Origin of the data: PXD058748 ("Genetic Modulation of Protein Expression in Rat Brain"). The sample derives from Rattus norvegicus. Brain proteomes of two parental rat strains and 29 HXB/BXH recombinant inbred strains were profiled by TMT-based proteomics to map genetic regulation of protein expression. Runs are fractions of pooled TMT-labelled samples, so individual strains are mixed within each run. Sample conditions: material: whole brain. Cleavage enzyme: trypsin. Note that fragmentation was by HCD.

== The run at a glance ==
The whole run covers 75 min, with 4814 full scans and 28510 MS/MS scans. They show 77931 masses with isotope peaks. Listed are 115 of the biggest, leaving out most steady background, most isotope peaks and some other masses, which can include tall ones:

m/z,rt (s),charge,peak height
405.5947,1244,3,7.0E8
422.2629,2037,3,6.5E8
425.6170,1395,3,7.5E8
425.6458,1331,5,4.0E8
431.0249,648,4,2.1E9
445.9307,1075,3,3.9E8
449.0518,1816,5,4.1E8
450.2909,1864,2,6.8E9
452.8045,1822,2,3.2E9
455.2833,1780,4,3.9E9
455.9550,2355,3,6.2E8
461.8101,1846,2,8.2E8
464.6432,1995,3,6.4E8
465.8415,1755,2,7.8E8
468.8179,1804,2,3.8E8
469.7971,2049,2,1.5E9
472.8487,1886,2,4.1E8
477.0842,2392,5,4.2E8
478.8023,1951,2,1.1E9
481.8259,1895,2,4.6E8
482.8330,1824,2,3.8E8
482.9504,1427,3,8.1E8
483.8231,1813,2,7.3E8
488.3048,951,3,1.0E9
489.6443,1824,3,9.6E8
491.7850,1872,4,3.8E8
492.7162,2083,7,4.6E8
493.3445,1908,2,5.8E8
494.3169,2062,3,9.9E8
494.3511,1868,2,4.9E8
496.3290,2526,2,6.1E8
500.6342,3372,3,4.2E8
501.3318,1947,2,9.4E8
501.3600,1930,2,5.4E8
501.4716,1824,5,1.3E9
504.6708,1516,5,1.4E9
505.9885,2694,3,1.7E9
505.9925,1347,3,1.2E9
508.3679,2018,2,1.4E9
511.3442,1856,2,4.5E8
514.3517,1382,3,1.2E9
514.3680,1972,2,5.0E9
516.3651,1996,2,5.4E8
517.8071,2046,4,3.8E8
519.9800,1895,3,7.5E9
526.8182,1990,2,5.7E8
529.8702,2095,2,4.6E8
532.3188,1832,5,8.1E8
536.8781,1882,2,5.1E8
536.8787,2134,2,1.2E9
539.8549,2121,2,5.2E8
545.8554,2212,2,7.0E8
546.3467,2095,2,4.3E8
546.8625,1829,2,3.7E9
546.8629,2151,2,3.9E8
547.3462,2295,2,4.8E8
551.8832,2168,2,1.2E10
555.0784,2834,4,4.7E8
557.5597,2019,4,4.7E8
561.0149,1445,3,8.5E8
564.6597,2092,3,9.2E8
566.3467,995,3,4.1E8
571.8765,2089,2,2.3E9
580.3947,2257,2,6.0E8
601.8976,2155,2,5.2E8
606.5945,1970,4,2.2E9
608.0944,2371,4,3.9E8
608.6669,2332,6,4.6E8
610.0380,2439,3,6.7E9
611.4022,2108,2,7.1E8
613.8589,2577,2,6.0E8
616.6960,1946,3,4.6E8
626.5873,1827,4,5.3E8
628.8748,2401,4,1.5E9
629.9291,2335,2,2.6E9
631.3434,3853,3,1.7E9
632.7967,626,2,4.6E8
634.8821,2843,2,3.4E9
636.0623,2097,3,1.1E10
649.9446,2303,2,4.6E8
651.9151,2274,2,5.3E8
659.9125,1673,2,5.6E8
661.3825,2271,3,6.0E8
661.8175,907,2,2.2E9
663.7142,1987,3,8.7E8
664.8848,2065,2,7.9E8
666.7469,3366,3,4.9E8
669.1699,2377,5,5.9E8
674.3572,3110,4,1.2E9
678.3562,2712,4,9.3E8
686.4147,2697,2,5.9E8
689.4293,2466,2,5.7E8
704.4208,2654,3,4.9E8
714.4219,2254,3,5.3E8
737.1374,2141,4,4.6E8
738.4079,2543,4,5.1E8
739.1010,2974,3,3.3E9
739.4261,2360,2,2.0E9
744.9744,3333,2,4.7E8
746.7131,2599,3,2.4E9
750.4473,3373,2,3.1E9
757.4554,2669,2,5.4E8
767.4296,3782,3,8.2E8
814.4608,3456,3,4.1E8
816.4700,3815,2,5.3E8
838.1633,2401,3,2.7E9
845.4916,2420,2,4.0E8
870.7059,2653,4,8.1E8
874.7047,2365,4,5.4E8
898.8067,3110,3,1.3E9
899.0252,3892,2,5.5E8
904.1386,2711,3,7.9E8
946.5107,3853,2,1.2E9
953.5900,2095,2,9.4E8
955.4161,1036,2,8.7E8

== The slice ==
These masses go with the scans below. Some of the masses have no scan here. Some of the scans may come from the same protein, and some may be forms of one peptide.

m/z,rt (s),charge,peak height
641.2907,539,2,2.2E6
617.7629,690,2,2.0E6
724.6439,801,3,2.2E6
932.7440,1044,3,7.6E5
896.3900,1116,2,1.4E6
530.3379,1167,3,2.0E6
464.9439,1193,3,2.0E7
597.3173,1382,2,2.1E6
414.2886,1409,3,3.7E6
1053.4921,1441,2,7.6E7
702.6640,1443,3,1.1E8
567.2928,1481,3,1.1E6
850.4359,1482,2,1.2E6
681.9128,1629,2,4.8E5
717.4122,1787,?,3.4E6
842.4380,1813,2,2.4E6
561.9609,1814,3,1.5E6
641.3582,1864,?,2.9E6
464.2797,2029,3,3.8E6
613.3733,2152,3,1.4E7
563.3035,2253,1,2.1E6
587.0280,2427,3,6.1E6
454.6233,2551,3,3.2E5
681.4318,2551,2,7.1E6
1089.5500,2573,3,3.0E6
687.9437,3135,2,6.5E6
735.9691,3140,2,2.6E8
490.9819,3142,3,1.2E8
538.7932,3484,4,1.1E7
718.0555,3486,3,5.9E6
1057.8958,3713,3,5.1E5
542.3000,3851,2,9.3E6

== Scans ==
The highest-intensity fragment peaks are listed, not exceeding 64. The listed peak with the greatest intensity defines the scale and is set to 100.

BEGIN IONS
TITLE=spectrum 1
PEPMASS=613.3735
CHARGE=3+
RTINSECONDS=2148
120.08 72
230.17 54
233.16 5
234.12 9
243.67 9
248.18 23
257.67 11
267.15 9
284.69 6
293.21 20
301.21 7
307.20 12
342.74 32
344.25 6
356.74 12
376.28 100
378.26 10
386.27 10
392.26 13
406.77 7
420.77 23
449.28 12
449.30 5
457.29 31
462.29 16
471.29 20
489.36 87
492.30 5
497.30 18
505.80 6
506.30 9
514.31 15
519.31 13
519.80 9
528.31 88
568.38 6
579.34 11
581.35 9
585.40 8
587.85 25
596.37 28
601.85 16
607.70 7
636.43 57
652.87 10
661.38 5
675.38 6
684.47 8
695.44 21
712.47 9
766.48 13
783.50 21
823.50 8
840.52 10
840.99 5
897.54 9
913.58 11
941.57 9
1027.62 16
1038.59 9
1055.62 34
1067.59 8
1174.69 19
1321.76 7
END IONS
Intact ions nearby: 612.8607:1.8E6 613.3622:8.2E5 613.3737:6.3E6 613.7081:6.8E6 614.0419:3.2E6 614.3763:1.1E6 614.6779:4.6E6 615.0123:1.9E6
Fragment assignments: 376.28 [y1] | 489.36 [y2] | 636.43 [y3] | 897.54 [y5] | 449.28 [y5 2+] | 386.27 [b1] | 257.67 [b2 2+] | 307.20 [b3 2+] | 712.47 [b4] | 356.74 [b4 2+] | 783.50 [b5] | 392.26 [b5 2+] | 840.52 [b6] | 420.77 [b6 2+] | 941.57 [b7] | 471.29 [b7 2+] | 1055.62 [b8] | 528.31 [b8 2+] | 601.85 [b9 2+] | 675.38 [b10 2+] | 497.30 [b2-NH3] | 596.37 [b3-NH3] | 695.44 [b4-NH3] | 766.48 [b5-NH3] | 823.50 [b6-NH3] | 462.29 [b7-H2O 2+] | 1038.59 [b8-NH3] | 519.31 [b8-H2O 2+] | 519.80 [b8-NH3 2+] | 585.40 [a3] | 684.47 [a4] | 913.58 [a7] | 1027.62 [a8] | 607.70 [precursor-NH3 3+] | 120.08 [Imm-F] | 230.17 [intact tag]
Leading candidate: (tmt)-RQVVAGTNFFIK(tmt) 0.99
Source protein: Cystatin-B (Cstb, P01041)

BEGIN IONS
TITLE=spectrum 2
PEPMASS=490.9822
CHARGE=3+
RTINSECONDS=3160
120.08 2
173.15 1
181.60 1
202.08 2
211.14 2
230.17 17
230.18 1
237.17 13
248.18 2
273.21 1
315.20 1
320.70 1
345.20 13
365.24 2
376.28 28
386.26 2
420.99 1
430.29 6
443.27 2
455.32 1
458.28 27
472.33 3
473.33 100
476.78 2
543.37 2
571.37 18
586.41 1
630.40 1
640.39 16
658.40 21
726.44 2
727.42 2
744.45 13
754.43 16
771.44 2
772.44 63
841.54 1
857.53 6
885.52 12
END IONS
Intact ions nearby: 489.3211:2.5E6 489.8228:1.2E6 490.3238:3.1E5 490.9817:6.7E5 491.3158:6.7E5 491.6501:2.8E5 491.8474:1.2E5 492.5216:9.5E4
Fragment assignments: 376.28 [y1] | 473.33 [y2] | 237.17 [y2 2+] | 586.41 [y3] | 345.20 [b1] | 458.28 [b2] | 571.37 [b3] | 658.40 [b4] | 772.44 [b5] | 885.52 [b6] | 455.32 [y2-H2O] | 640.39 [b4-H2O] | 754.43 [b5-H2O] | 430.29 [a2] | 543.37 [a3] | 630.40 [a4] | 744.45 [a5] | 857.53 [a6] | 202.08 [SN internal] | 211.14 [IP internal] | 230.17 [intact tag]
Leading candidate: (tmt)-DILSNLIPK(tmt) 0.99
Source protein: Citrate synthase, mitochondrial (Cs, Q8VHF5)

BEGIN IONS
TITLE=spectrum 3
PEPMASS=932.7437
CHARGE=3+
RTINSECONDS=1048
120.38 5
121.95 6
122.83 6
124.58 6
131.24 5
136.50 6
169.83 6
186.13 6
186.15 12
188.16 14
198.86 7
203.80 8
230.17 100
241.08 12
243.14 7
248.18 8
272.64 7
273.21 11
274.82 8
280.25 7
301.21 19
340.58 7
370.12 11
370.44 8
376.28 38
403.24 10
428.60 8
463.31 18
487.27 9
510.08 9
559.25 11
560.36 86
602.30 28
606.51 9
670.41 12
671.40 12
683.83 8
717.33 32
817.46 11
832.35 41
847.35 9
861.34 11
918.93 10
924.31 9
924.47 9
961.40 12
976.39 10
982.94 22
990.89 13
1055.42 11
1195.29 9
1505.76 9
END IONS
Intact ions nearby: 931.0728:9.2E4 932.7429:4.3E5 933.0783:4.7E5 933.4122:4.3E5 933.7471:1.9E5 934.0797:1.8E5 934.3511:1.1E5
Fragment assignments: 376.28 [y1] | 463.31 [y2] | 560.36 [y3] | 817.46 [y5] | 982.94 [y14 2+] | 301.21 [b1] | 487.27 [b3] | 602.30 [b4] | 717.33 [b5] | 832.35 [b6] | 961.40 [b7] | 559.25 [b8 2+] | 861.34 [b13 2+] | 670.41 [y4-H2O] | 671.40 [y4-NH3] | 273.21 [a1] | 230.17 [intact tag]
Leading candidate: (tmt)-AGEDDDEREC(cam)GEEEEEQPSK(tmt) 0.99
Source protein: Spliceosome associated factor 3, U4/U6 recycling protein (Sart3, D3ZAS8)

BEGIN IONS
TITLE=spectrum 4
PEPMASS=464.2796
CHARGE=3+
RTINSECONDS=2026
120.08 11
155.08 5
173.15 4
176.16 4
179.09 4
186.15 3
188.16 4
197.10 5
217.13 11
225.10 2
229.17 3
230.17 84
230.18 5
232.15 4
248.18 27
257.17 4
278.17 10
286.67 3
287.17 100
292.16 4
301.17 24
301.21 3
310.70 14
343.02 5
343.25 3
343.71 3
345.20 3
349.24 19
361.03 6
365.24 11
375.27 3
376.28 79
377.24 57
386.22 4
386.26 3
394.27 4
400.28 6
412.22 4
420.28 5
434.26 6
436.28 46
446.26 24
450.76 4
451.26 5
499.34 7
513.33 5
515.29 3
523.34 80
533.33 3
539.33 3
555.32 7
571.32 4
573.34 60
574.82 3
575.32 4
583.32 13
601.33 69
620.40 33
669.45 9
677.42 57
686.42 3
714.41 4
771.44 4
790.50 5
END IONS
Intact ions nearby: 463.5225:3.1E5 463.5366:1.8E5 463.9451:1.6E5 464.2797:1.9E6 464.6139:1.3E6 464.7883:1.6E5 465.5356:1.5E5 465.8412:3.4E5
Fragment assignments: 376.28 [y1] | 523.34 [y2] | 620.40 [y3] | 310.70 [y3 2+] | 677.42 [y4] | 790.50 [y5] | 377.24 [b1] | 601.33 [b3] | 301.17 [b3 2+] | 714.41 [b4] | 771.44 [b5] | 386.22 [b5 2+] | 446.26 [b2-H2O] | 583.32 [b3-H2O] | 292.16 [b3-H2O 2+] | 349.24 [a1] | 436.28 [a2] | 573.34 [a3] | 686.42 [a4] | 155.08 [GP internal] | 197.10 [SH-CO internal] | 225.10 [SH internal] | 120.08 [Imm-F] | 230.17 [intact tag]
Leading candidate: (tmt)-FSHLGPFK(tmt) 0.99
Source protein: Cadherin 18 (Cdh18, F1M702)

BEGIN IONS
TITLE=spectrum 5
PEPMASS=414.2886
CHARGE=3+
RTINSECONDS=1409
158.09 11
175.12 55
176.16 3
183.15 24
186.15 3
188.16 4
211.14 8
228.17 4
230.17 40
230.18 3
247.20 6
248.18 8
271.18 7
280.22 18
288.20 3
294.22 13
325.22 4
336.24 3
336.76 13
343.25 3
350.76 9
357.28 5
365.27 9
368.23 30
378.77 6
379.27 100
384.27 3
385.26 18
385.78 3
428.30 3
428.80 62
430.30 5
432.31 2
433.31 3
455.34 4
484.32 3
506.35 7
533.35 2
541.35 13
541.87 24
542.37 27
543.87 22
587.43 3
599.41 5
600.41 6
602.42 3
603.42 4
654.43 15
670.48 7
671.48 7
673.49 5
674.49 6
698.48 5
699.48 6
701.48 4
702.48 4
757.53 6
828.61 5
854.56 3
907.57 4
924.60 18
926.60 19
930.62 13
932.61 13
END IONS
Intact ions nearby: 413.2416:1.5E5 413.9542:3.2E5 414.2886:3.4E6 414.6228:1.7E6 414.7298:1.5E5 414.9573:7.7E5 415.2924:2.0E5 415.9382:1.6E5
Fragment assignments: 175.12 [y1] | 288.20 [y2] | 385.26 [y3] | 484.32 [y4] | 541.35 [y5] | 271.18 [y5 2+] | 654.43 [y6] | 587.43 [b1] | 294.22 [b1 2+] | 350.76 [b2 2+] | 757.53 [b3] | 379.27 [b3 2+] | 428.80 [b4 2+] | 158.09 [y1-NH3] | 368.23 [y3-NH3] | 183.15 [PI-CO internal] | 211.14 [PI internal] | 230.17 [intact tag]
Leading candidate: (tmt)-K(tmt)LGVPIR 0.99
Source protein: Na(+)/H(+) exchange regulatory cofactor NHE-RF1 (Nherf1, Q9JJ19)

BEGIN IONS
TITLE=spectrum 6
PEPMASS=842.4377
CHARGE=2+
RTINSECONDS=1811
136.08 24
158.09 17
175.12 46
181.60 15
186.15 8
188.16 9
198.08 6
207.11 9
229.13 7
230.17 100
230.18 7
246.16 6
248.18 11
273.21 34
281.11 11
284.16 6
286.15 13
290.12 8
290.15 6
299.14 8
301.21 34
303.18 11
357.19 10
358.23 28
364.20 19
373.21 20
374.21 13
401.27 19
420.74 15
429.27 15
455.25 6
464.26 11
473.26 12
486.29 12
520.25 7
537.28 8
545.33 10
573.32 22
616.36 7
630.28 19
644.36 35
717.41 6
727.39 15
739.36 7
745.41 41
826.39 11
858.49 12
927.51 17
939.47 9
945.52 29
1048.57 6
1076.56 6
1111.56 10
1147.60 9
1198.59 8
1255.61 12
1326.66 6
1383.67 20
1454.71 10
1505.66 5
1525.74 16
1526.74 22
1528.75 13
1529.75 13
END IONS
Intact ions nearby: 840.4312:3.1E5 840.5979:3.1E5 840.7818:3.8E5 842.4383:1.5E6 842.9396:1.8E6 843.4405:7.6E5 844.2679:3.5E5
Fragment assignments: 175.12 [y1] | 246.16 [y2] | 303.18 [y3] | 374.21 [y4] | 537.28 [y5] | 739.36 [y7] | 826.39 [y8] | 939.47 [y9] | 1111.56 [y11] | 1198.59 [y12] | 1255.61 [y13] | 1326.66 [y14] | 1383.67 [y15] | 301.21 [b1] | 358.23 [b2] | 429.27 [b3] | 486.29 [b4] | 573.32 [b5] | 644.36 [b6] | 745.41 [b7] | 858.49 [b8] | 945.52 [b9] | 1076.56 [b10] | 1147.60 [b11] | 158.09 [y1-NH3] | 229.13 [y2-NH3] | 286.15 [y3-NH3] | 357.19 [y4-NH3] | 520.25 [y5-NH3] | 727.39 [b7-H2O] | 927.51 [b9-H2O] | 273.21 [a1] | 401.27 [a3] | 545.33 [a5] | 616.36 [a6] | 717.41 [a7] | 1048.57 [a10] | 290.12 [SMA internal] | 373.21 [SATL internal] | 136.08 [Imm-Y] | 230.17 [intact tag]
Leading candidate: (tmt)-AGAGSATLSMAYAGAR 0.99
Source protein: Malate dehydrogenase, mitochondrial (Mdh2, P04636)

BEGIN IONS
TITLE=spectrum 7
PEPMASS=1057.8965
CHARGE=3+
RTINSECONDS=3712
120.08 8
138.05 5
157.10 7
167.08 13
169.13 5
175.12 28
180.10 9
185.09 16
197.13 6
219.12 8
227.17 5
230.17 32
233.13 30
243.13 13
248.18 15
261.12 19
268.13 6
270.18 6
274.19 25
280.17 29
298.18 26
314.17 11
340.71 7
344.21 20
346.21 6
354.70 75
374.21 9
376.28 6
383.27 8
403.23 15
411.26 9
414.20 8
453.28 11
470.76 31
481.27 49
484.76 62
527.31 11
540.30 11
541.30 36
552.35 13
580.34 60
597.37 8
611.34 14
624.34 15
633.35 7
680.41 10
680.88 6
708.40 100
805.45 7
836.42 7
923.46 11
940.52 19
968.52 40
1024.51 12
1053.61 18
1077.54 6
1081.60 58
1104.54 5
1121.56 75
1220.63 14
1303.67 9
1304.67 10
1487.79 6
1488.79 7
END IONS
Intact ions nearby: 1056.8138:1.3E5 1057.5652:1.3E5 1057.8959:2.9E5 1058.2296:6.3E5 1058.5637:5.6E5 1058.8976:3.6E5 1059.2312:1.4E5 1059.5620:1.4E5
Fragment assignments: 175.12 [y1] | 274.19 [y2] | 403.23 [y3] | 836.42 [y7] | 923.46 [y8] | 1024.51 [y9] | 1121.56 [y10] | 1220.63 [y11] | 344.21 [b1] | 481.27 [b2] | 580.34 [b3] | 708.40 [b4] | 354.70 [b4 2+] | 805.45 [b5] | 968.52 [b6] | 484.76 [b6 2+] | 1081.60 [b7] | 541.30 [b7 2+] | 633.35 [b9 2+] | 1104.54 [y10-NH3] | 1303.67 [y12-CH4SO] | 1487.79 [y14-CH4SO] | 624.34 [b9-H2O 2+] | 680.88 [b10-H2O 2+] | 453.28 [a2] | 552.35 [a3] | 680.41 [a4] | 940.52 [a6] | 1053.61 [a7] | 157.10 [PS-CO internal] | 167.08 [PS-H2O internal] | 169.13 [VP-CO internal] | 185.09 [PS internal] | 197.13 [VP internal] | 227.17 [IL internal] | 233.13 [PY-CO internal] | 243.13 [LE internal] | 261.12 [PY internal] | 280.17 [IPS-H2O internal] | 298.18 [IPS internal] | 314.17 [LEA internal] | 374.21 [PYI internal] | 411.26 [IPSI internal] | 414.20 [PTSQ internal] | 540.30 [PSILE internal] | 611.34 [PSILEA internal] | 120.08 [Imm-F] | 230.17 [intact tag] | 1304.67 [y12-CH4SO isotope] | 1488.79 [y14-CH4SO isotope]
Leading candidate: (tmt)-NHVQPYIPSILEALM(ox)VPTSQGFTEVR 0.99
Source protein: Protein Niban 2 (Niban2, B4F7E8)

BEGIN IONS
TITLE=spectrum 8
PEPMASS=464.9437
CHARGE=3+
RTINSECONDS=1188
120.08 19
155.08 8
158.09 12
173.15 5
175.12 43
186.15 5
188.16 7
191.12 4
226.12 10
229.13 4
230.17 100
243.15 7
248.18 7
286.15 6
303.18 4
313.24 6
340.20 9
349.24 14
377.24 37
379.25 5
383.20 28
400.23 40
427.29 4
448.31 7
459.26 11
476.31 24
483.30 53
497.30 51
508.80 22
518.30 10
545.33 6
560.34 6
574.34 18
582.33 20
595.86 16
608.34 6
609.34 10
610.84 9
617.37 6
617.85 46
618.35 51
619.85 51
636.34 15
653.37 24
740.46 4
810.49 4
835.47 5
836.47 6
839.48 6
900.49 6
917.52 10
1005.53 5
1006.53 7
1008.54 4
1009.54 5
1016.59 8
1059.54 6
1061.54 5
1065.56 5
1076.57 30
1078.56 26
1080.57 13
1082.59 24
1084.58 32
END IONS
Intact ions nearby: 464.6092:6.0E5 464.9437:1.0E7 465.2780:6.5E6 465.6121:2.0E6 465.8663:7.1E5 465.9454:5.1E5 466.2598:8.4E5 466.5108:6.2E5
Fragment assignments: 175.12 [y1] | 303.18 [y3] | 400.23 [y4] | 379.25 [y5 2+] | 917.52 [y6] | 459.26 [y6 2+] | 1016.59 [y7] | 508.80 [y7 2+] | 377.24 [b1] | 476.31 [b2] | 636.34 [b3] | 497.30 [b4 2+] | 574.34 [b6 2+] | 158.09 [y1-NH3] | 229.13 [y2-NH3] | 286.15 [y3-NH3] | 383.20 [y4-NH3] | 740.46 [y5-NH3] | 900.49 [y6-NH3] | 349.24 [a1] | 448.31 [a2] | 608.34 [a3] | 226.12 [PGA internal] | 617.37 [VC(cam)K(tmt) internal] | 120.08 [Imm-F] | 230.17 [intact tag]
Leading candidate: (tmt)-FVC(cam)K(tmt)PGAR 0.99
Source protein: Exocyst complex component 4 (Exoc4, Q62824)

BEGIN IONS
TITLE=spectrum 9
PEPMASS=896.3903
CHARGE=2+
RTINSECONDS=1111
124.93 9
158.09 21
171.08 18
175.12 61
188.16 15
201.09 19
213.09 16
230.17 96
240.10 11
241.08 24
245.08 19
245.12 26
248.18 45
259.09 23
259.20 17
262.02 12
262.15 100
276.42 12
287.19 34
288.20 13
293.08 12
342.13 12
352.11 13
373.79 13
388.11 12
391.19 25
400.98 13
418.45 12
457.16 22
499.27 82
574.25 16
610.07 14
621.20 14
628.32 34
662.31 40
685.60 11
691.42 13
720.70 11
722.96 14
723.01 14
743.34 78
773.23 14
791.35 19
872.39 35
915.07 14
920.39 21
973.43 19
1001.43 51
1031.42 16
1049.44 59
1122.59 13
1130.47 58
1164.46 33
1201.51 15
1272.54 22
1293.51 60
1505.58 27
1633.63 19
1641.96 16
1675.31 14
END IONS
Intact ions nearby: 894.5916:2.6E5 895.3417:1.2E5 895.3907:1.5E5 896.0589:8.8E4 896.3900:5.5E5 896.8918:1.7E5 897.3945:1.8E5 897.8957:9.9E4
Fragment assignments: 175.12 [y1] | 262.15 [y2] | 391.19 [y3] | 662.31 [y6] | 791.35 [y7] | 920.39 [y8] | 1049.44 [y9] | 1164.46 [y10] | 1293.51 [y11] | 1505.58 [y13] | 287.19 [b1] | 499.27 [b3] | 628.32 [b4] | 743.34 [b5] | 872.39 [b6] | 1001.43 [b7] | 1130.47 [b8] | 1201.51 [b9] | 1272.54 [b10] | 158.09 [y1-NH3] | 245.12 [y2-NH3] | 574.25 [y5-NH3] | 1031.42 [y9-H2O] | 259.20 [a1] | 973.43 [a7] | 201.09 [EA internal] | 213.09 [PD internal] | 241.08 [EE-H2O internal] | 245.08 [DE internal] | 259.09 [EE internal] | 342.13 [PDE internal] | 457.16 [PDED internal] | 230.17 [intact tag]
Leading candidate: (tmt)-GPDEDEEEAAEESR 0.99
Source protein: InaF motif containing 2 (Inafm2, A0ABK0M0V1)

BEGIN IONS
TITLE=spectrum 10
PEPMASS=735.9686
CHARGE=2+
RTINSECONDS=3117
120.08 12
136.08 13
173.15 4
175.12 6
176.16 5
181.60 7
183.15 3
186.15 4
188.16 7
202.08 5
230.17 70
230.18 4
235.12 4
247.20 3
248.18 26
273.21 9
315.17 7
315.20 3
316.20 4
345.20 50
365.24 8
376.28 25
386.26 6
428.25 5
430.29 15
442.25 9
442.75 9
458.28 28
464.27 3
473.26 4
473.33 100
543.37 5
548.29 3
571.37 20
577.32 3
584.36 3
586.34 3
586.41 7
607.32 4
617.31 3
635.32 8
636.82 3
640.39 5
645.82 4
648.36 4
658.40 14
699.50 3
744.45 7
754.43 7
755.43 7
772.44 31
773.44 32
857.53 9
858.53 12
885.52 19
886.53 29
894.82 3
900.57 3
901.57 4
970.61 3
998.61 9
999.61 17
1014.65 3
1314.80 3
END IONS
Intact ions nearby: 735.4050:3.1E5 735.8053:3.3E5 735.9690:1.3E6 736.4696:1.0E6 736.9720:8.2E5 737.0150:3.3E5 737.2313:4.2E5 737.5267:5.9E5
The same neutral mass as scan 2, at another charge. Shared peaks include that scan's b2, b3, b4, b5, b6, y1, y2 and y3.
Fragment assignments: 376.28 [y1] | 473.33 [y2] | 586.41 [y3] | 699.50 [y4] | 900.57 [y6] | 345.20 [b1] | 458.28 [b2] | 571.37 [b3] | 658.40 [b4] | 772.44 [b5] | 885.52 [b6] | 998.61 [b7] | 640.39 [b4-H2O] | 754.43 [b5-H2O] | 430.29 [a2] | 543.37 [a3] | 744.45 [a5] | 857.53 [a6] | 970.61 [a7] | 202.08 [SN internal] | 315.17 [LSN internal] | 428.25 [ILSN internal] | 230.17 [intact tag]
Leading candidate: (tmt)-DILSNLIPK(tmt) 0.99
Source protein: Citrate synthase, mitochondrial (Cs, Q8VHF5)

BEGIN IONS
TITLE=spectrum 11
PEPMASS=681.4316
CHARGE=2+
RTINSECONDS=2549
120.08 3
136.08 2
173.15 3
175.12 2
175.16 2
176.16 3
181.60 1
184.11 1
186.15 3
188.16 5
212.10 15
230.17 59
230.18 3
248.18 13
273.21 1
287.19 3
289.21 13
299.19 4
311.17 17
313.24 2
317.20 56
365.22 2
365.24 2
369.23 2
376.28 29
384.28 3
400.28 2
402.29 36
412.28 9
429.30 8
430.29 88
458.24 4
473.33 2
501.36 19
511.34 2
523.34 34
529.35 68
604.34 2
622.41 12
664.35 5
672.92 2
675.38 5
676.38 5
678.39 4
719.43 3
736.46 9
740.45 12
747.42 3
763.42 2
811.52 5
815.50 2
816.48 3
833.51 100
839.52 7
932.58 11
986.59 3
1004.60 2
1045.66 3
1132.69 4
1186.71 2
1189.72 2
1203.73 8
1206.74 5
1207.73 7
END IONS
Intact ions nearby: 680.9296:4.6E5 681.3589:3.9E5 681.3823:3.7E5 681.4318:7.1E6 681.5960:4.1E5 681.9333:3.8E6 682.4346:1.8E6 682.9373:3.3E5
Fragment assignments: 376.28 [y1] | 523.34 [y2] | 622.41 [y3] | 736.46 [y4] | 833.51 [y5] | 932.58 [y6] | 1045.66 [y7] | 317.20 [b1] | 430.29 [b2] | 529.35 [b3] | 740.45 [b5] | 839.52 [b6] | 986.59 [b7] | 719.43 [y4-NH3] | 816.48 [y5-NH3] | 412.28 [b2-H2O] | 511.34 [b3-H2O] | 289.21 [a1] | 402.29 [a2] | 501.36 [a3] | 811.52 [a6] | 672.92 [precursor-NH3 2+] | 184.11 [PN-CO internal] | 212.10 [PN internal] | 311.17 [VPN internal] | 458.24 [PNVF internal] | 120.08 [Imm-F] | 230.17 [intact tag]
Leading candidate: (tmt)-SIVPNVFK(tmt) 0.99
Source protein: Ubiquitin carboxyl-terminal hydrolase 11 (Usp11, Q5D006)

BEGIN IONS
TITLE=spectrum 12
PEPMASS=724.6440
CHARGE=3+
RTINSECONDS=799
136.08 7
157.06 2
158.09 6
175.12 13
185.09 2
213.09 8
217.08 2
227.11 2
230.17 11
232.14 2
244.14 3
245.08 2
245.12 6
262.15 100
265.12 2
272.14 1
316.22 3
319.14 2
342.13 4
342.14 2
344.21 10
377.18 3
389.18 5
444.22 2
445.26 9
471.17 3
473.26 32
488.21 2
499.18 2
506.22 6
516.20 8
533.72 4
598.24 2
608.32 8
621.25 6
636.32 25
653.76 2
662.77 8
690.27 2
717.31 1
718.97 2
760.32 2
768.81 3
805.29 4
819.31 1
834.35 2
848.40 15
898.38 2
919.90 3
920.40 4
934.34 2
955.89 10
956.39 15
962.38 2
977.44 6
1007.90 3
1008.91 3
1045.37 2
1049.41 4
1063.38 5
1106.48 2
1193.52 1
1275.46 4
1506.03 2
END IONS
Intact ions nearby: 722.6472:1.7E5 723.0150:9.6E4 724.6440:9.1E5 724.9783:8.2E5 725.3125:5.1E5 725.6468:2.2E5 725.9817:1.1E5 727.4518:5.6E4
Fragment assignments: 175.12 [y1] | 262.15 [y2] | 377.18 [y3] | 506.22 [y4] | 621.25 [y5] | 389.18 [y6 2+] | 533.72 [y9 2+] | 598.24 [y10 2+] | 662.77 [y11 2+] | 768.81 [y13 2+] | 344.21 [b1] | 473.26 [b2] | 636.32 [b3] | 848.40 [b5] | 977.44 [b6] | 1106.48 [b7] | 1193.52 [b8] | 898.38 [b13 2+] | 955.89 [b14 2+] | 158.09 [y1-NH3] | 244.14 [y2-H2O] | 245.12 [y2-NH3] | 488.21 [y4-H2O] | 760.32 [y6-NH3] | 962.38 [y8-NH3] | 1049.41 [y9-NH3] | 653.76 [y11-H2O 2+] | 316.22 [a1] | 445.26 [a2] | 608.32 [a3] | 718.97 [precursor-NH3 3+] | 185.09 [PD-CO internal] | 213.09 [PD internal] | 217.08 [ES internal] | 245.08 [DE internal] | 272.14 [DR internal] | 342.13 [PDE internal] | 471.17 [PDEE internal] | 516.20 [DRDE internal] | 136.08 [Imm-Y] | 230.17 [intact tag] | 956.39 [b14 2+ isotope]
Leading candidate: (tmt)-NEYPDEESSDRDEDSR 0.99
Source protein: Probable RNA polymerase II nuclear localization protein SLC7A6OS (Slc7a6os, A6IYW4)

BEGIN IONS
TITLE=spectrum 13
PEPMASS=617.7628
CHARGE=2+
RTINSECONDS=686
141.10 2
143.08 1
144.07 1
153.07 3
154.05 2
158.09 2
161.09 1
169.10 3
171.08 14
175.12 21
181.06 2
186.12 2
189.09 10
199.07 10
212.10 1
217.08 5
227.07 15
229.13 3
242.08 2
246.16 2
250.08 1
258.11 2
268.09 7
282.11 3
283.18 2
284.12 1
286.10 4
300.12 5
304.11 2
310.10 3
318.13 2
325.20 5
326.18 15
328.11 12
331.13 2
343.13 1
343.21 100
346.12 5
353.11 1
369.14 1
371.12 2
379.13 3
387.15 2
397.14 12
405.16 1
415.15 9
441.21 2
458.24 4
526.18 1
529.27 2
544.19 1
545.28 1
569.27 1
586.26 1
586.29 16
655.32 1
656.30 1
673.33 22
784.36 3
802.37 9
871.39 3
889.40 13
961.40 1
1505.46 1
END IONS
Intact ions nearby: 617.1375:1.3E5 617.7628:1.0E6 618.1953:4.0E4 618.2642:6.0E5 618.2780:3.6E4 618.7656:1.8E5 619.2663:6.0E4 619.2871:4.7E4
Fragment assignments: 175.12 [y1] | 246.16 [y2] | 343.21 [y3] | 458.24 [y4] | 529.27 [y5] | 586.29 [y6] | 673.33 [y7] | 802.37 [y8] | 889.40 [y9] | 346.12 [b3] | 158.09 [y1-NH3] | 229.13 [y2-NH3] | 325.20 [y3-H2O] | 326.18 [y3-NH3] | 441.21 [y4-NH3] | 569.27 [y6-NH3] | 655.32 [y7-H2O] | 656.30 [y7-NH3] | 784.36 [y8-H2O] | 871.39 [y9-H2O] | 227.07 [b2-H2O] | 328.11 [b3-H2O] | 415.15 [b4-H2O] | 544.19 [b5-H2O] | 217.08 [a2] | 318.13 [a3] | 141.10 [PA-CO internal] | 161.09 [TS-CO internal] | 169.10 [PA internal] | 171.08 [TS-H2O internal] | 189.09 [TS internal] | 284.12 [ADP internal] | 286.10 [DTS-H2O internal] | 304.11 [DTS internal] | 331.13 [SGAD internal] | 405.16 [TSES internal]
Leading candidate: (ac)-SDTSESGADPAR 0.99
Source protein: Melanoma-associated antigen D1 (Maged2, A0A0G2K8U1)

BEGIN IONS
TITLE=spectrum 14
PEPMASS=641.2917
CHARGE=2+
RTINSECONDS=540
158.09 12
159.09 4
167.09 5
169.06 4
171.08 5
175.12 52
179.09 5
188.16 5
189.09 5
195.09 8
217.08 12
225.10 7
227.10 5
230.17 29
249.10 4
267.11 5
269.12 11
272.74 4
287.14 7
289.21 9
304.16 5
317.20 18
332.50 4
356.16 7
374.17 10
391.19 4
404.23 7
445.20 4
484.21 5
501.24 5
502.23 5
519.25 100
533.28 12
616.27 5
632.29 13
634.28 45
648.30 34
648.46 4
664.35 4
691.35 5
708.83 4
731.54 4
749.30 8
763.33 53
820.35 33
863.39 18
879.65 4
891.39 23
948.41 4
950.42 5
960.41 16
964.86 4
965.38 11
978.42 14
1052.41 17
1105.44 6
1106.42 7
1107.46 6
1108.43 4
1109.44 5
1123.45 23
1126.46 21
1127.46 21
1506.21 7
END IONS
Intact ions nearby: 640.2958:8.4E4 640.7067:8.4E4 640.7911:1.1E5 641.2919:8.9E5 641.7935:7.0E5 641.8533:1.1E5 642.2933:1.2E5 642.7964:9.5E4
Fragment assignments: 175.12 [y1] | 304.16 [y2] | 391.19 [y3] | 519.25 [y5] | 634.28 [y6] | 749.30 [y7] | 965.38 [y9] | 317.20 [b1] | 404.23 [b2] | 533.28 [b3] | 648.30 [b4] | 763.33 [b5] | 820.35 [b6] | 891.39 [b7] | 978.42 [b8] | 1107.46 [b9] | 158.09 [y1-NH3] | 287.14 [y2-NH3] | 374.17 [y3-NH3] | 445.20 [y4-NH3] | 501.24 [y5-H2O] | 502.23 [y5-NH3] | 616.27 [y6-H2O] | 960.41 [b8-H2O] | 289.21 [a1] | 863.39 [a7] | 950.42 [a8] | 632.29 [precursor-H2O 2+] | 189.09 [SE-CO internal] | 217.08 [SE internal] | 230.17 [intact tag]
Leading candidate: (tmt)-SSEDDGASER 0.99
Source protein: E3 ubiquitin-protein ligase AMFR (Amfr, A0A0G2K437)

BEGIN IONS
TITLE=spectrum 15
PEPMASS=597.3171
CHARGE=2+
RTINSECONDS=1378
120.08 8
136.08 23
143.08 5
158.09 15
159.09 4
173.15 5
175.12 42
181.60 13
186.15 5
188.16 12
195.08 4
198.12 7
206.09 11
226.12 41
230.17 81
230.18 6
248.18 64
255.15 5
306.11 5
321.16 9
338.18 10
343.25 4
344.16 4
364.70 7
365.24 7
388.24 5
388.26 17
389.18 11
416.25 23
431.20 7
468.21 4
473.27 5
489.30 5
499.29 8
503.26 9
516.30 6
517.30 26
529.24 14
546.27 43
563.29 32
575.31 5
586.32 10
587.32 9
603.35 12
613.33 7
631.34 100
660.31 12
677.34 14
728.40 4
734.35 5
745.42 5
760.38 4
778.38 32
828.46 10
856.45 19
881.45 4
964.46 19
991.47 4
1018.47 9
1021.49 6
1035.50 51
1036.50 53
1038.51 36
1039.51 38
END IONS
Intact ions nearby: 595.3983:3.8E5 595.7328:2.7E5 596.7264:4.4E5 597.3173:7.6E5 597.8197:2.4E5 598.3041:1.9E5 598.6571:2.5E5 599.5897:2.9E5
Fragment assignments: 175.12 [y1] | 338.18 [y2] | 563.29 [y4] | 677.34 [y5] | 778.38 [y6] | 416.25 [b1] | 517.30 [b2] | 631.34 [b3] | 728.40 [b4] | 856.45 [b5] | 158.09 [y1-NH3] | 321.16 [y2-NH3] | 546.27 [y4-NH3] | 660.31 [y5-NH3] | 760.38 [y6-H2O] | 499.29 [b2-H2O] | 613.33 [b3-H2O] | 388.26 [a1] | 489.30 [a2] | 603.35 [a3] | 828.46 [a5] | 198.12 [PQ-CO internal] | 226.12 [PQ internal] | 389.18 [PQY internal] | 136.08 [Imm-Y] | 159.09 [Imm-W] | 230.17 [intact tag]
Leading candidate: (tmt)-WTNPQYR 0.99
Source protein: Phosphatidylserine lipase ABHD16A (Abhd16a, Q6MG55) (or a close relative)

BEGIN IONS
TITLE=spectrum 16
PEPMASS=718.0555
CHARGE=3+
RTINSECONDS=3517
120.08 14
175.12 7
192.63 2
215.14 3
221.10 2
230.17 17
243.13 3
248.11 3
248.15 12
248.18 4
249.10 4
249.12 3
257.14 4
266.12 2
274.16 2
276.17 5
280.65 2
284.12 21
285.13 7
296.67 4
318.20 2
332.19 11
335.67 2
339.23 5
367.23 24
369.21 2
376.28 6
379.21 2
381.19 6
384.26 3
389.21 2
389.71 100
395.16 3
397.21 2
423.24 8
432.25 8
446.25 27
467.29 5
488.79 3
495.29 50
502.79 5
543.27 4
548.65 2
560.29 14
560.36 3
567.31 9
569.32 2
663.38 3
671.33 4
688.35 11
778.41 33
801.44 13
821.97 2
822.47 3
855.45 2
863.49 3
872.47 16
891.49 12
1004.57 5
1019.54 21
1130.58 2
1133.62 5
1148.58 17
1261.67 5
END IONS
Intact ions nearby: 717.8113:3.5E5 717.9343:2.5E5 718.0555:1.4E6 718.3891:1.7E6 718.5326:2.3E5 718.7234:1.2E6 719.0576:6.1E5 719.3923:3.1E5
Fragment assignments: 175.12 [y1] | 276.17 [y2] | 423.24 [y3] | 560.29 [y4] | 280.65 [y4 2+] | 688.35 [y5] | 801.44 [y6] | 872.47 [y7] | 1019.54 [y8] | 1148.58 [y9] | 1261.67 [y10] | 367.23 [b1] | 495.29 [b2] | 248.15 [b2 2+] | 296.67 [b3 2+] | 663.38 [b4] | 332.19 [b4 2+] | 778.41 [b5] | 389.71 [b5 2+] | 891.49 [b6] | 446.25 [b6 2+] | 1004.57 [b7] | 502.79 [b7 2+] | 1133.62 [b8] | 567.31 [b8 2+] | 543.27 [y4-NH3] | 671.33 [y5-NH3] | 335.67 [y5-H2O 2+] | 855.45 [y7-NH3] | 1130.58 [y9-H2O] | 381.19 [b5-NH3 2+] | 339.23 [a1] | 467.29 [a2] | 863.49 [a6] | 215.14 [LE-CO internal] | 243.13 [LE internal] | 249.12 [FT internal] | 257.14 [HF-CO internal] | 266.12 [QH internal] | 284.12 [PAD internal] | 285.13 [HF internal] | 379.21 [LQH internal] | 397.21 [PADL internal] | 120.08 [Imm-F] | 230.17 [intact tag]
Leading candidate: (tmt)-HQPADLLEFALQHFTR 0.99
Source protein: cAMP-dependent protein kinase type II-beta regulatory subunit (Prkar2b, P12369)

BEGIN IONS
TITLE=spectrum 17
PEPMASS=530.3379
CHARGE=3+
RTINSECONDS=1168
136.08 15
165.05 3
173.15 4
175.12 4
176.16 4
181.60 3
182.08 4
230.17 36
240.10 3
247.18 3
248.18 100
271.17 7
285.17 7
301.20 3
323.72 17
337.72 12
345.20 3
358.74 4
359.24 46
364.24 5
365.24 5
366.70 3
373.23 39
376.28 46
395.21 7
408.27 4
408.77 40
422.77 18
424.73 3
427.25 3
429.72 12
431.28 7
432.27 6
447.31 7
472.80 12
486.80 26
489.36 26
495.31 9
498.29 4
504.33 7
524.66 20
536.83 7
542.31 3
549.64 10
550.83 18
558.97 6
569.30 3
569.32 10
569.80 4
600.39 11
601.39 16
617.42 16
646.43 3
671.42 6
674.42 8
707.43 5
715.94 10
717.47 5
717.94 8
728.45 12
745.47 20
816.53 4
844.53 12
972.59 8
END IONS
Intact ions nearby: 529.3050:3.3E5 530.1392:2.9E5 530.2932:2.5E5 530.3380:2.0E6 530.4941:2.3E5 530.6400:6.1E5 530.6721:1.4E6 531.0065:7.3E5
Fragment assignments: 376.28 [y1] | 489.36 [y2] | 617.42 [y3] | 358.74 [b2 2+] | 844.53 [b3] | 422.77 [b3 2+] | 972.59 [b4] | 486.80 [b4 2+] | 550.83 [b5 2+] | 600.39 [y3-NH3] | 728.45 [y4-NH3] | 542.31 [b5-NH3 2+] | 816.53 [a3] | 524.66 [precursor-NH3 3+] | 230.17 [intact tag]
Leading candidate: (tmt)-K(tmt)EQQQIK(tmt) 0.70; or something else 0.30
Source protein: RCG24156 (rCG_24156, A6KAJ9), if the peptide is right

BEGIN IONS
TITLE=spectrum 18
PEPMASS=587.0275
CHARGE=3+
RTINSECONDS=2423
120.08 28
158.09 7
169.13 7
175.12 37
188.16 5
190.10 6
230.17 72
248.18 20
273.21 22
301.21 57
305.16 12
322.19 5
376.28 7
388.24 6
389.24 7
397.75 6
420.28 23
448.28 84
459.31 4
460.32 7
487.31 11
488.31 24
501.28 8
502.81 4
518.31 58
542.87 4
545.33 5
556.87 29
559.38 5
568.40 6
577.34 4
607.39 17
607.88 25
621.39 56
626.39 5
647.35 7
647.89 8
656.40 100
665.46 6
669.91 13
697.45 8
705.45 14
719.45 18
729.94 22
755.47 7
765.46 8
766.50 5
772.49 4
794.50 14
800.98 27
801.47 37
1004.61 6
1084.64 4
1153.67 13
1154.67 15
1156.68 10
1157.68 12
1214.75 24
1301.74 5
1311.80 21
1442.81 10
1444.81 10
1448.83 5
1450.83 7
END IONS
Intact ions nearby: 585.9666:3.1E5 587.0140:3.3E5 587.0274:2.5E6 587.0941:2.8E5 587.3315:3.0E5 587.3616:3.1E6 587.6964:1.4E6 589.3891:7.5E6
Fragment assignments: 175.12 [y1] | 322.19 [y2] | 518.31 [y4] | 647.35 [y5] | 1004.61 [y6] | 502.81 [y6 2+] | 1214.75 [y8] | 607.88 [y8 2+] | 1311.80 [y9] | 656.40 [y9 2+] | 729.94 [y10 2+] | 301.21 [b1] | 448.28 [b2] | 545.33 [b3] | 755.47 [b5] | 556.87 [b6 2+] | 621.39 [b7 2+] | 669.91 [b8 2+] | 719.45 [b9 2+] | 158.09 [y1-NH3] | 305.16 [y2-NH3] | 501.28 [y4-NH3] | 647.89 [y9-NH3 2+] | 273.21 [a1] | 420.28 [a2] | 459.31 [K(tmt)E-CO internal] | 487.31 [K(tmt)E internal] | 568.40 [PLK(tmt) internal] | 665.46 [PPLK(tmt) internal] | 697.45 [PLK(tmt)E internal] | 794.50 [PPLK(tmt)E internal] | 120.08 [Imm-F] | 230.17 [intact tag]
Leading candidate: (tmt)-AFPPLK(tmt)EPVFR 0.99
Source protein: Small ribosomal subunit protein mS23 (Mrps23, D3ZIN7)

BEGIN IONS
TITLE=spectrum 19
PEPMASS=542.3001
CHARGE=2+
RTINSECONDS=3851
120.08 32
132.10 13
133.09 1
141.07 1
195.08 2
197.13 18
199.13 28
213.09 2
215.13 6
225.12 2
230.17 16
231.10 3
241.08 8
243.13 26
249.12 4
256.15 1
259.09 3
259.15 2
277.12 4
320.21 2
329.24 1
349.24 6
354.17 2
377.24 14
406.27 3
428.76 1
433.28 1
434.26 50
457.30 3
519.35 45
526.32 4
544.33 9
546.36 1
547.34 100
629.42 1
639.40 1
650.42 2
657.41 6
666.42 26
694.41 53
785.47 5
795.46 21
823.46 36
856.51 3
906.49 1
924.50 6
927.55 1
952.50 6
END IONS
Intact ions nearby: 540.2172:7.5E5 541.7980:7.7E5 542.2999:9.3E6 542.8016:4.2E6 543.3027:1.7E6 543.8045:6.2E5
Fragment assignments: 132.10 [y1] | 329.24 [b1] | 547.34 [b3] | 694.41 [b4] | 823.46 [b5] | 952.50 [b6] | 243.13 [y2-H2O] | 519.35 [a3] | 666.42 [a4] | 795.46 [a5] | 924.50 [a6] | 231.10 [EE-CO internal] | 241.08 [EE-H2O internal] | 249.12 [FE-CO internal] | 259.09 [EE internal] | 277.12 [FE internal] | 120.08 [Imm-F] | 230.17 [intact tag]
Leading candidate: (tmt)-VAFFEEL 0.85; or something else 0.15
Source protein: Merlin (Nf2, A0A8I6A8G0)

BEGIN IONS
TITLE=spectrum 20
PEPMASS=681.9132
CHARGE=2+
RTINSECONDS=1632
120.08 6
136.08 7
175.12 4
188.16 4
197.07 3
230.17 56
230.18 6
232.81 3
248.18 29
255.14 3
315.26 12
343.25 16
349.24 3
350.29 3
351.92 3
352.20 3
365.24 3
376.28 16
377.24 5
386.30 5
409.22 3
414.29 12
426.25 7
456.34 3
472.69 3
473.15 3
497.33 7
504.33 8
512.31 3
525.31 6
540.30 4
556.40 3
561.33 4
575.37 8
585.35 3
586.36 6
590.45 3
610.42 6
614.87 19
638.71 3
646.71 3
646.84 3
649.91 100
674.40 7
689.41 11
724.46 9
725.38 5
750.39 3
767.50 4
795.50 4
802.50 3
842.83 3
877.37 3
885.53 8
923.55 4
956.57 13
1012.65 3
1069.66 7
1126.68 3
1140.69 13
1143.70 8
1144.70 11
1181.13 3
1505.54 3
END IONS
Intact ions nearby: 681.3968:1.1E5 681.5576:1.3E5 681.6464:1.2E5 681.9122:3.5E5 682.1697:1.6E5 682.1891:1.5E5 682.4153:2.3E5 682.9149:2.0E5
Fragment assignments: 376.28 [y1] | 504.33 [y2] | 575.37 [y3] | 689.41 [y4] | 802.50 [y5] | 343.25 [b1] | 414.29 [b2] | 561.33 [b3] | 885.53 [y6-CH4SO] | 956.57 [y7-CH4SO] | 497.33 [b3-CH4SO] | 610.42 [b4-CH4SO] | 724.46 [b5-CH4SO] | 795.50 [b6-CH4SO] | 923.55 [b7-CH4SO] | 315.26 [a1] | 386.30 [a2] | 649.91 [precursor-CH4SO 2+] | 230.17 [intact tag]
Leading candidate: (tmt)-LAM(ox)LNAQK(tmt) 0.99
Source protein: Spermatogenesis associated 13 (Spata13, A0A8I6ACW7)

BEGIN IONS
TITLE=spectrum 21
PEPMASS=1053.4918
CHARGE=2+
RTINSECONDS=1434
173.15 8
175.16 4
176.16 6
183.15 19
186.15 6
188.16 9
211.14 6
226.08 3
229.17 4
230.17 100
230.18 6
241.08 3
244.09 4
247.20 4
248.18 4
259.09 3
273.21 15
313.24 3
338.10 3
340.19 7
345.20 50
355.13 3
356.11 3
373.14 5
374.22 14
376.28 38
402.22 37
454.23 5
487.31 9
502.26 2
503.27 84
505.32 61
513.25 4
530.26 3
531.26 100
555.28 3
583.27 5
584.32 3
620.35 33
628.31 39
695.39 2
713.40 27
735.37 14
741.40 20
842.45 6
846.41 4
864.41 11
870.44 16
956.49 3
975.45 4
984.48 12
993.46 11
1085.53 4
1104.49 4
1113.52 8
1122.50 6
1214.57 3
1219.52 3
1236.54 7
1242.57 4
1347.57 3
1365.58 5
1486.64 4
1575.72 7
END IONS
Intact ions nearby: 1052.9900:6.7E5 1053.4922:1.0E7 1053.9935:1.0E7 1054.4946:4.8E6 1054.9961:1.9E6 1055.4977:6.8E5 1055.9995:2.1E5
Fragment assignments: 376.28 [y1] | 505.32 [y2] | 620.35 [y3] | 735.37 [y4] | 864.41 [y5] | 993.46 [y6] | 1122.50 [y7] | 1236.54 [y8] | 1365.58 [y9] | 1575.72 [y11] | 345.20 [b1] | 402.22 [b2] | 531.26 [b3] | 628.31 [b4] | 741.40 [b5] | 870.44 [b6] | 984.48 [b7] | 1113.52 [b8] | 1242.57 [b9] | 1486.64 [b11] | 487.31 [y2-H2O] | 846.41 [y5-H2O] | 975.45 [y6-H2O] | 1104.49 [y7-H2O] | 1219.52 [y8-NH3] | 1347.57 [y9-H2O] | 513.25 [b3-H2O] | 374.22 [a2] | 503.27 [a3] | 713.40 [a5] | 842.45 [a6] | 956.49 [a7] | 1085.53 [a8] | 1214.57 [a9] | 183.15 [PI-CO internal] | 211.14 [PI internal] | 226.08 [EN-H2O internal] | 241.08 [EE-H2O internal] | 244.09 [EN internal] | 259.09 [EE internal] | 340.19 [EPI internal] | 355.13 [ENE-H2O internal] | 373.14 [ENE internal] | 454.23 [PIEN internal] | 583.27 [PIENE internal] | 230.17 [intact tag]
Leading candidate: (tmt)-DGEPIENEEEDDEK(tmt) 0.99
Source protein: Neural cell adhesion molecule 1 (Ncam1, P13596)

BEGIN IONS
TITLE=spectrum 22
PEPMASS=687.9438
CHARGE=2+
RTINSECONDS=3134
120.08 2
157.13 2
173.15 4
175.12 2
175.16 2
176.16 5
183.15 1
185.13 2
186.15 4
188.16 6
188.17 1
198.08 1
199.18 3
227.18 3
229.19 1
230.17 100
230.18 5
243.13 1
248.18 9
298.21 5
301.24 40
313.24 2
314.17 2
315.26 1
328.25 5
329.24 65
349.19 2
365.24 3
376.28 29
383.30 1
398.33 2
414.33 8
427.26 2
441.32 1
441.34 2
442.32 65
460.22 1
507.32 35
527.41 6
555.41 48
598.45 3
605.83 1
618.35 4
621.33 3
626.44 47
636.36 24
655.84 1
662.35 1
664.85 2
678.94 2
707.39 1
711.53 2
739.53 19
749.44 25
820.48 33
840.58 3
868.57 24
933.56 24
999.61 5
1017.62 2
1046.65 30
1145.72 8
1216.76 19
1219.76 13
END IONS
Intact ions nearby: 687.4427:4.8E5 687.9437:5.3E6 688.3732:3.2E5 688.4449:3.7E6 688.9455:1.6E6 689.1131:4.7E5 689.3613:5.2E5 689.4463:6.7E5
Fragment assignments: 376.28 [y1] | 507.32 [y2] | 636.36 [y3] | 749.44 [y4] | 820.48 [y5] | 933.56 [y6] | 1046.65 [y7] | 329.24 [b1] | 442.32 [b2] | 555.41 [b3] | 626.44 [b4] | 739.53 [b5] | 868.57 [b6] | 999.61 [b7] | 618.35 [y3-H2O] | 301.24 [a1] | 414.33 [a2] | 527.41 [a3] | 598.45 [a4] | 711.53 [a5] | 840.58 [a6] | 678.94 [precursor-H2O 2+] | 157.13 [LA-CO internal] | 185.13 [LA internal] | 199.18 [LL-CO internal] | 227.18 [LL internal] | 243.13 [LE internal] | 298.21 [LLA internal] | 314.17 [ALE internal] | 427.26 [LALE internal] | 230.17 [intact tag]
Leading candidate: (tmt)-VLLALEMK(tmt) 0.99
Source protein: ATP-binding cassette, subfamily A (ABC1), member 8a (Abca8a, D3ZCF8)

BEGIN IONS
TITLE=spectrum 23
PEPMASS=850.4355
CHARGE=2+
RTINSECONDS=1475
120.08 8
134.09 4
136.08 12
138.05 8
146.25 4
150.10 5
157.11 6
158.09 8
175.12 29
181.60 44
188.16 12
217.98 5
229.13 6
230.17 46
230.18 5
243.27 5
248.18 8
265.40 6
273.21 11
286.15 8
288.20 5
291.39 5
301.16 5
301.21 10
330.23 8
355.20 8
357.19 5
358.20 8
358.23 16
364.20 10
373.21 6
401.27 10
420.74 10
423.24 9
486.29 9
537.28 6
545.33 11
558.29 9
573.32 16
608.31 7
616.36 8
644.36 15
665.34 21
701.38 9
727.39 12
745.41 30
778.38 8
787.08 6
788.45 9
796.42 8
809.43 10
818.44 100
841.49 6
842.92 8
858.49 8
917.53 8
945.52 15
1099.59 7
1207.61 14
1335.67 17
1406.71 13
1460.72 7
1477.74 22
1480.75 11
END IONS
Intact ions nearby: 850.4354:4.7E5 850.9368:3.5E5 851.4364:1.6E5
Relative to scan 6, the neutral mass is about 16.00 Da heavier. The peaks in common include that scan's b4, b5, b6, b7, b8, b9, y1 and y5.
Fragment assignments: 175.12 [y1] | 537.28 [y5] | 608.31 [y6] | 301.21 [b1] | 358.23 [b2] | 486.29 [b4] | 573.32 [b5] | 644.36 [b6] | 745.41 [b7] | 858.49 [b8] | 945.52 [b9] | 157.11 [y1-H2O] | 158.09 [y1-NH3] | 229.13 [y2-NH3] | 286.15 [y3-NH3] | 357.19 [y4-NH3] | 778.38 [y8-CH4SO] | 1207.61 [y13-CH4SO] | 1335.67 [y15-CH4SO] | 727.39 [b7-H2O] | 1099.59 [b11-CH4SO] | 273.21 [a1] | 330.23 [a2] | 401.27 [a3] | 545.33 [a5] | 616.36 [a6] | 917.53 [a9] | 818.44 [precursor-CH4SO 2+] | 373.21 [SATL internal] | 136.08 [Imm-Y] | 230.17 [intact tag]
Leading candidate: (tmt)-AGAGSATLSM(ox)AYAGAR 0.99
Source protein: Malate dehydrogenase, mitochondrial (Mdh2, P04636)

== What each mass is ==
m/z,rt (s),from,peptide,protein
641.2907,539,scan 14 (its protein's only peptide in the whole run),(tmt)-SSEDDGASER,Amfr (rests on one peptide)
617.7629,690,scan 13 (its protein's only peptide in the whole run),(ac)-SDTSESGADPAR,Maged2 (rests on one peptide)
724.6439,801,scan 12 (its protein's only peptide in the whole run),(tmt)-NEYPDEESSDRDEDSR,Slc7a6os (rests on one peptide)
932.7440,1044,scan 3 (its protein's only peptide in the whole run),(tmt)-AGEDDDEREC(cam)GEEEEEQPSK(tmt),Sart3 (rests on one peptide)
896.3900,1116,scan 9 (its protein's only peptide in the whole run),(tmt)-GPDEDEEEAAEESR,Inafm2 (rests on one peptide)
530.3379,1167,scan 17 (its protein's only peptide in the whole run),(tmt)-K(tmt)EQQQIK(tmt) (uncertain),"RCG24156 (A6KAJ9), if the peptide is right (rests on one peptide)"
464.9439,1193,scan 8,(tmt)-FVC(cam)K(tmt)PGAR,Exoc4
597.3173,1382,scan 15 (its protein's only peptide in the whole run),(tmt)-WTNPQYR,Abhd16a (or a close relative) (rests on one peptide)
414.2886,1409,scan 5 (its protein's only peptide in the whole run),(tmt)-K(tmt)LGVPIR,Nherf1 (rests on one peptide)
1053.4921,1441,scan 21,(tmt)-DGEPIENEEEDDEK(tmt),Ncam1
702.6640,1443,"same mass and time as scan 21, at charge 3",(tmt)-DGEPIENEEEDDEK(tmt),Ncam1
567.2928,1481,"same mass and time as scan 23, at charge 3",(tmt)-AGAGSATLSM(ox)AYAGAR,Mdh2
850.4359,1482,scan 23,(tmt)-AGAGSATLSM(ox)AYAGAR,Mdh2
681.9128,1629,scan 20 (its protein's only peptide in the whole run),(tmt)-LAM(ox)LNAQK(tmt),Spata13 (rests on one peptide)
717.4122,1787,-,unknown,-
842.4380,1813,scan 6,(tmt)-AGAGSATLSMAYAGAR,Mdh2
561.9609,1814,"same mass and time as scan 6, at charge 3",(tmt)-AGAGSATLSMAYAGAR,Mdh2
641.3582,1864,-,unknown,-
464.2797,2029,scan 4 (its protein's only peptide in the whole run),(tmt)-FSHLGPFK(tmt),Cdh18 (rests on one peptide)
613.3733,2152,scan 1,(tmt)-RQVVAGTNFFIK(tmt),Cstb
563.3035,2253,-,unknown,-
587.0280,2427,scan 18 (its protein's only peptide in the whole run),(tmt)-AFPPLK(tmt)EPVFR,Mrps23 (rests on one peptide)
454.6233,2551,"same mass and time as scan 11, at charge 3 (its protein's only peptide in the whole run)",(tmt)-SIVPNVFK(tmt),Usp11 (rests on one peptide)
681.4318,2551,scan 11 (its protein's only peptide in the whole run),(tmt)-SIVPNVFK(tmt),Usp11 (rests on one peptide)
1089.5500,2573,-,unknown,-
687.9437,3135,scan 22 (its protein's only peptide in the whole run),(tmt)-VLLALEMK(tmt),Abca8a (rests on one peptide)
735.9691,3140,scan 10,(tmt)-DILSNLIPK(tmt),Cs
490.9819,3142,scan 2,(tmt)-DILSNLIPK(tmt),Cs
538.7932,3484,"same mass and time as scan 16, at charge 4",(tmt)-HQPADLLEFALQHFTR,Prkar2b
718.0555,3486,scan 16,(tmt)-HQPADLLEFALQHFTR,Prkar2b
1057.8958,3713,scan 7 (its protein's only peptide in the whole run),(tmt)-NHVQPYIPSILEALM(ox)VPTSQGFTEVR,Niban2 (rests on one peptide)
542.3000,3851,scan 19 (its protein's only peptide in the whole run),(tmt)-VAFFEEL,Nf2 (rests on one peptide)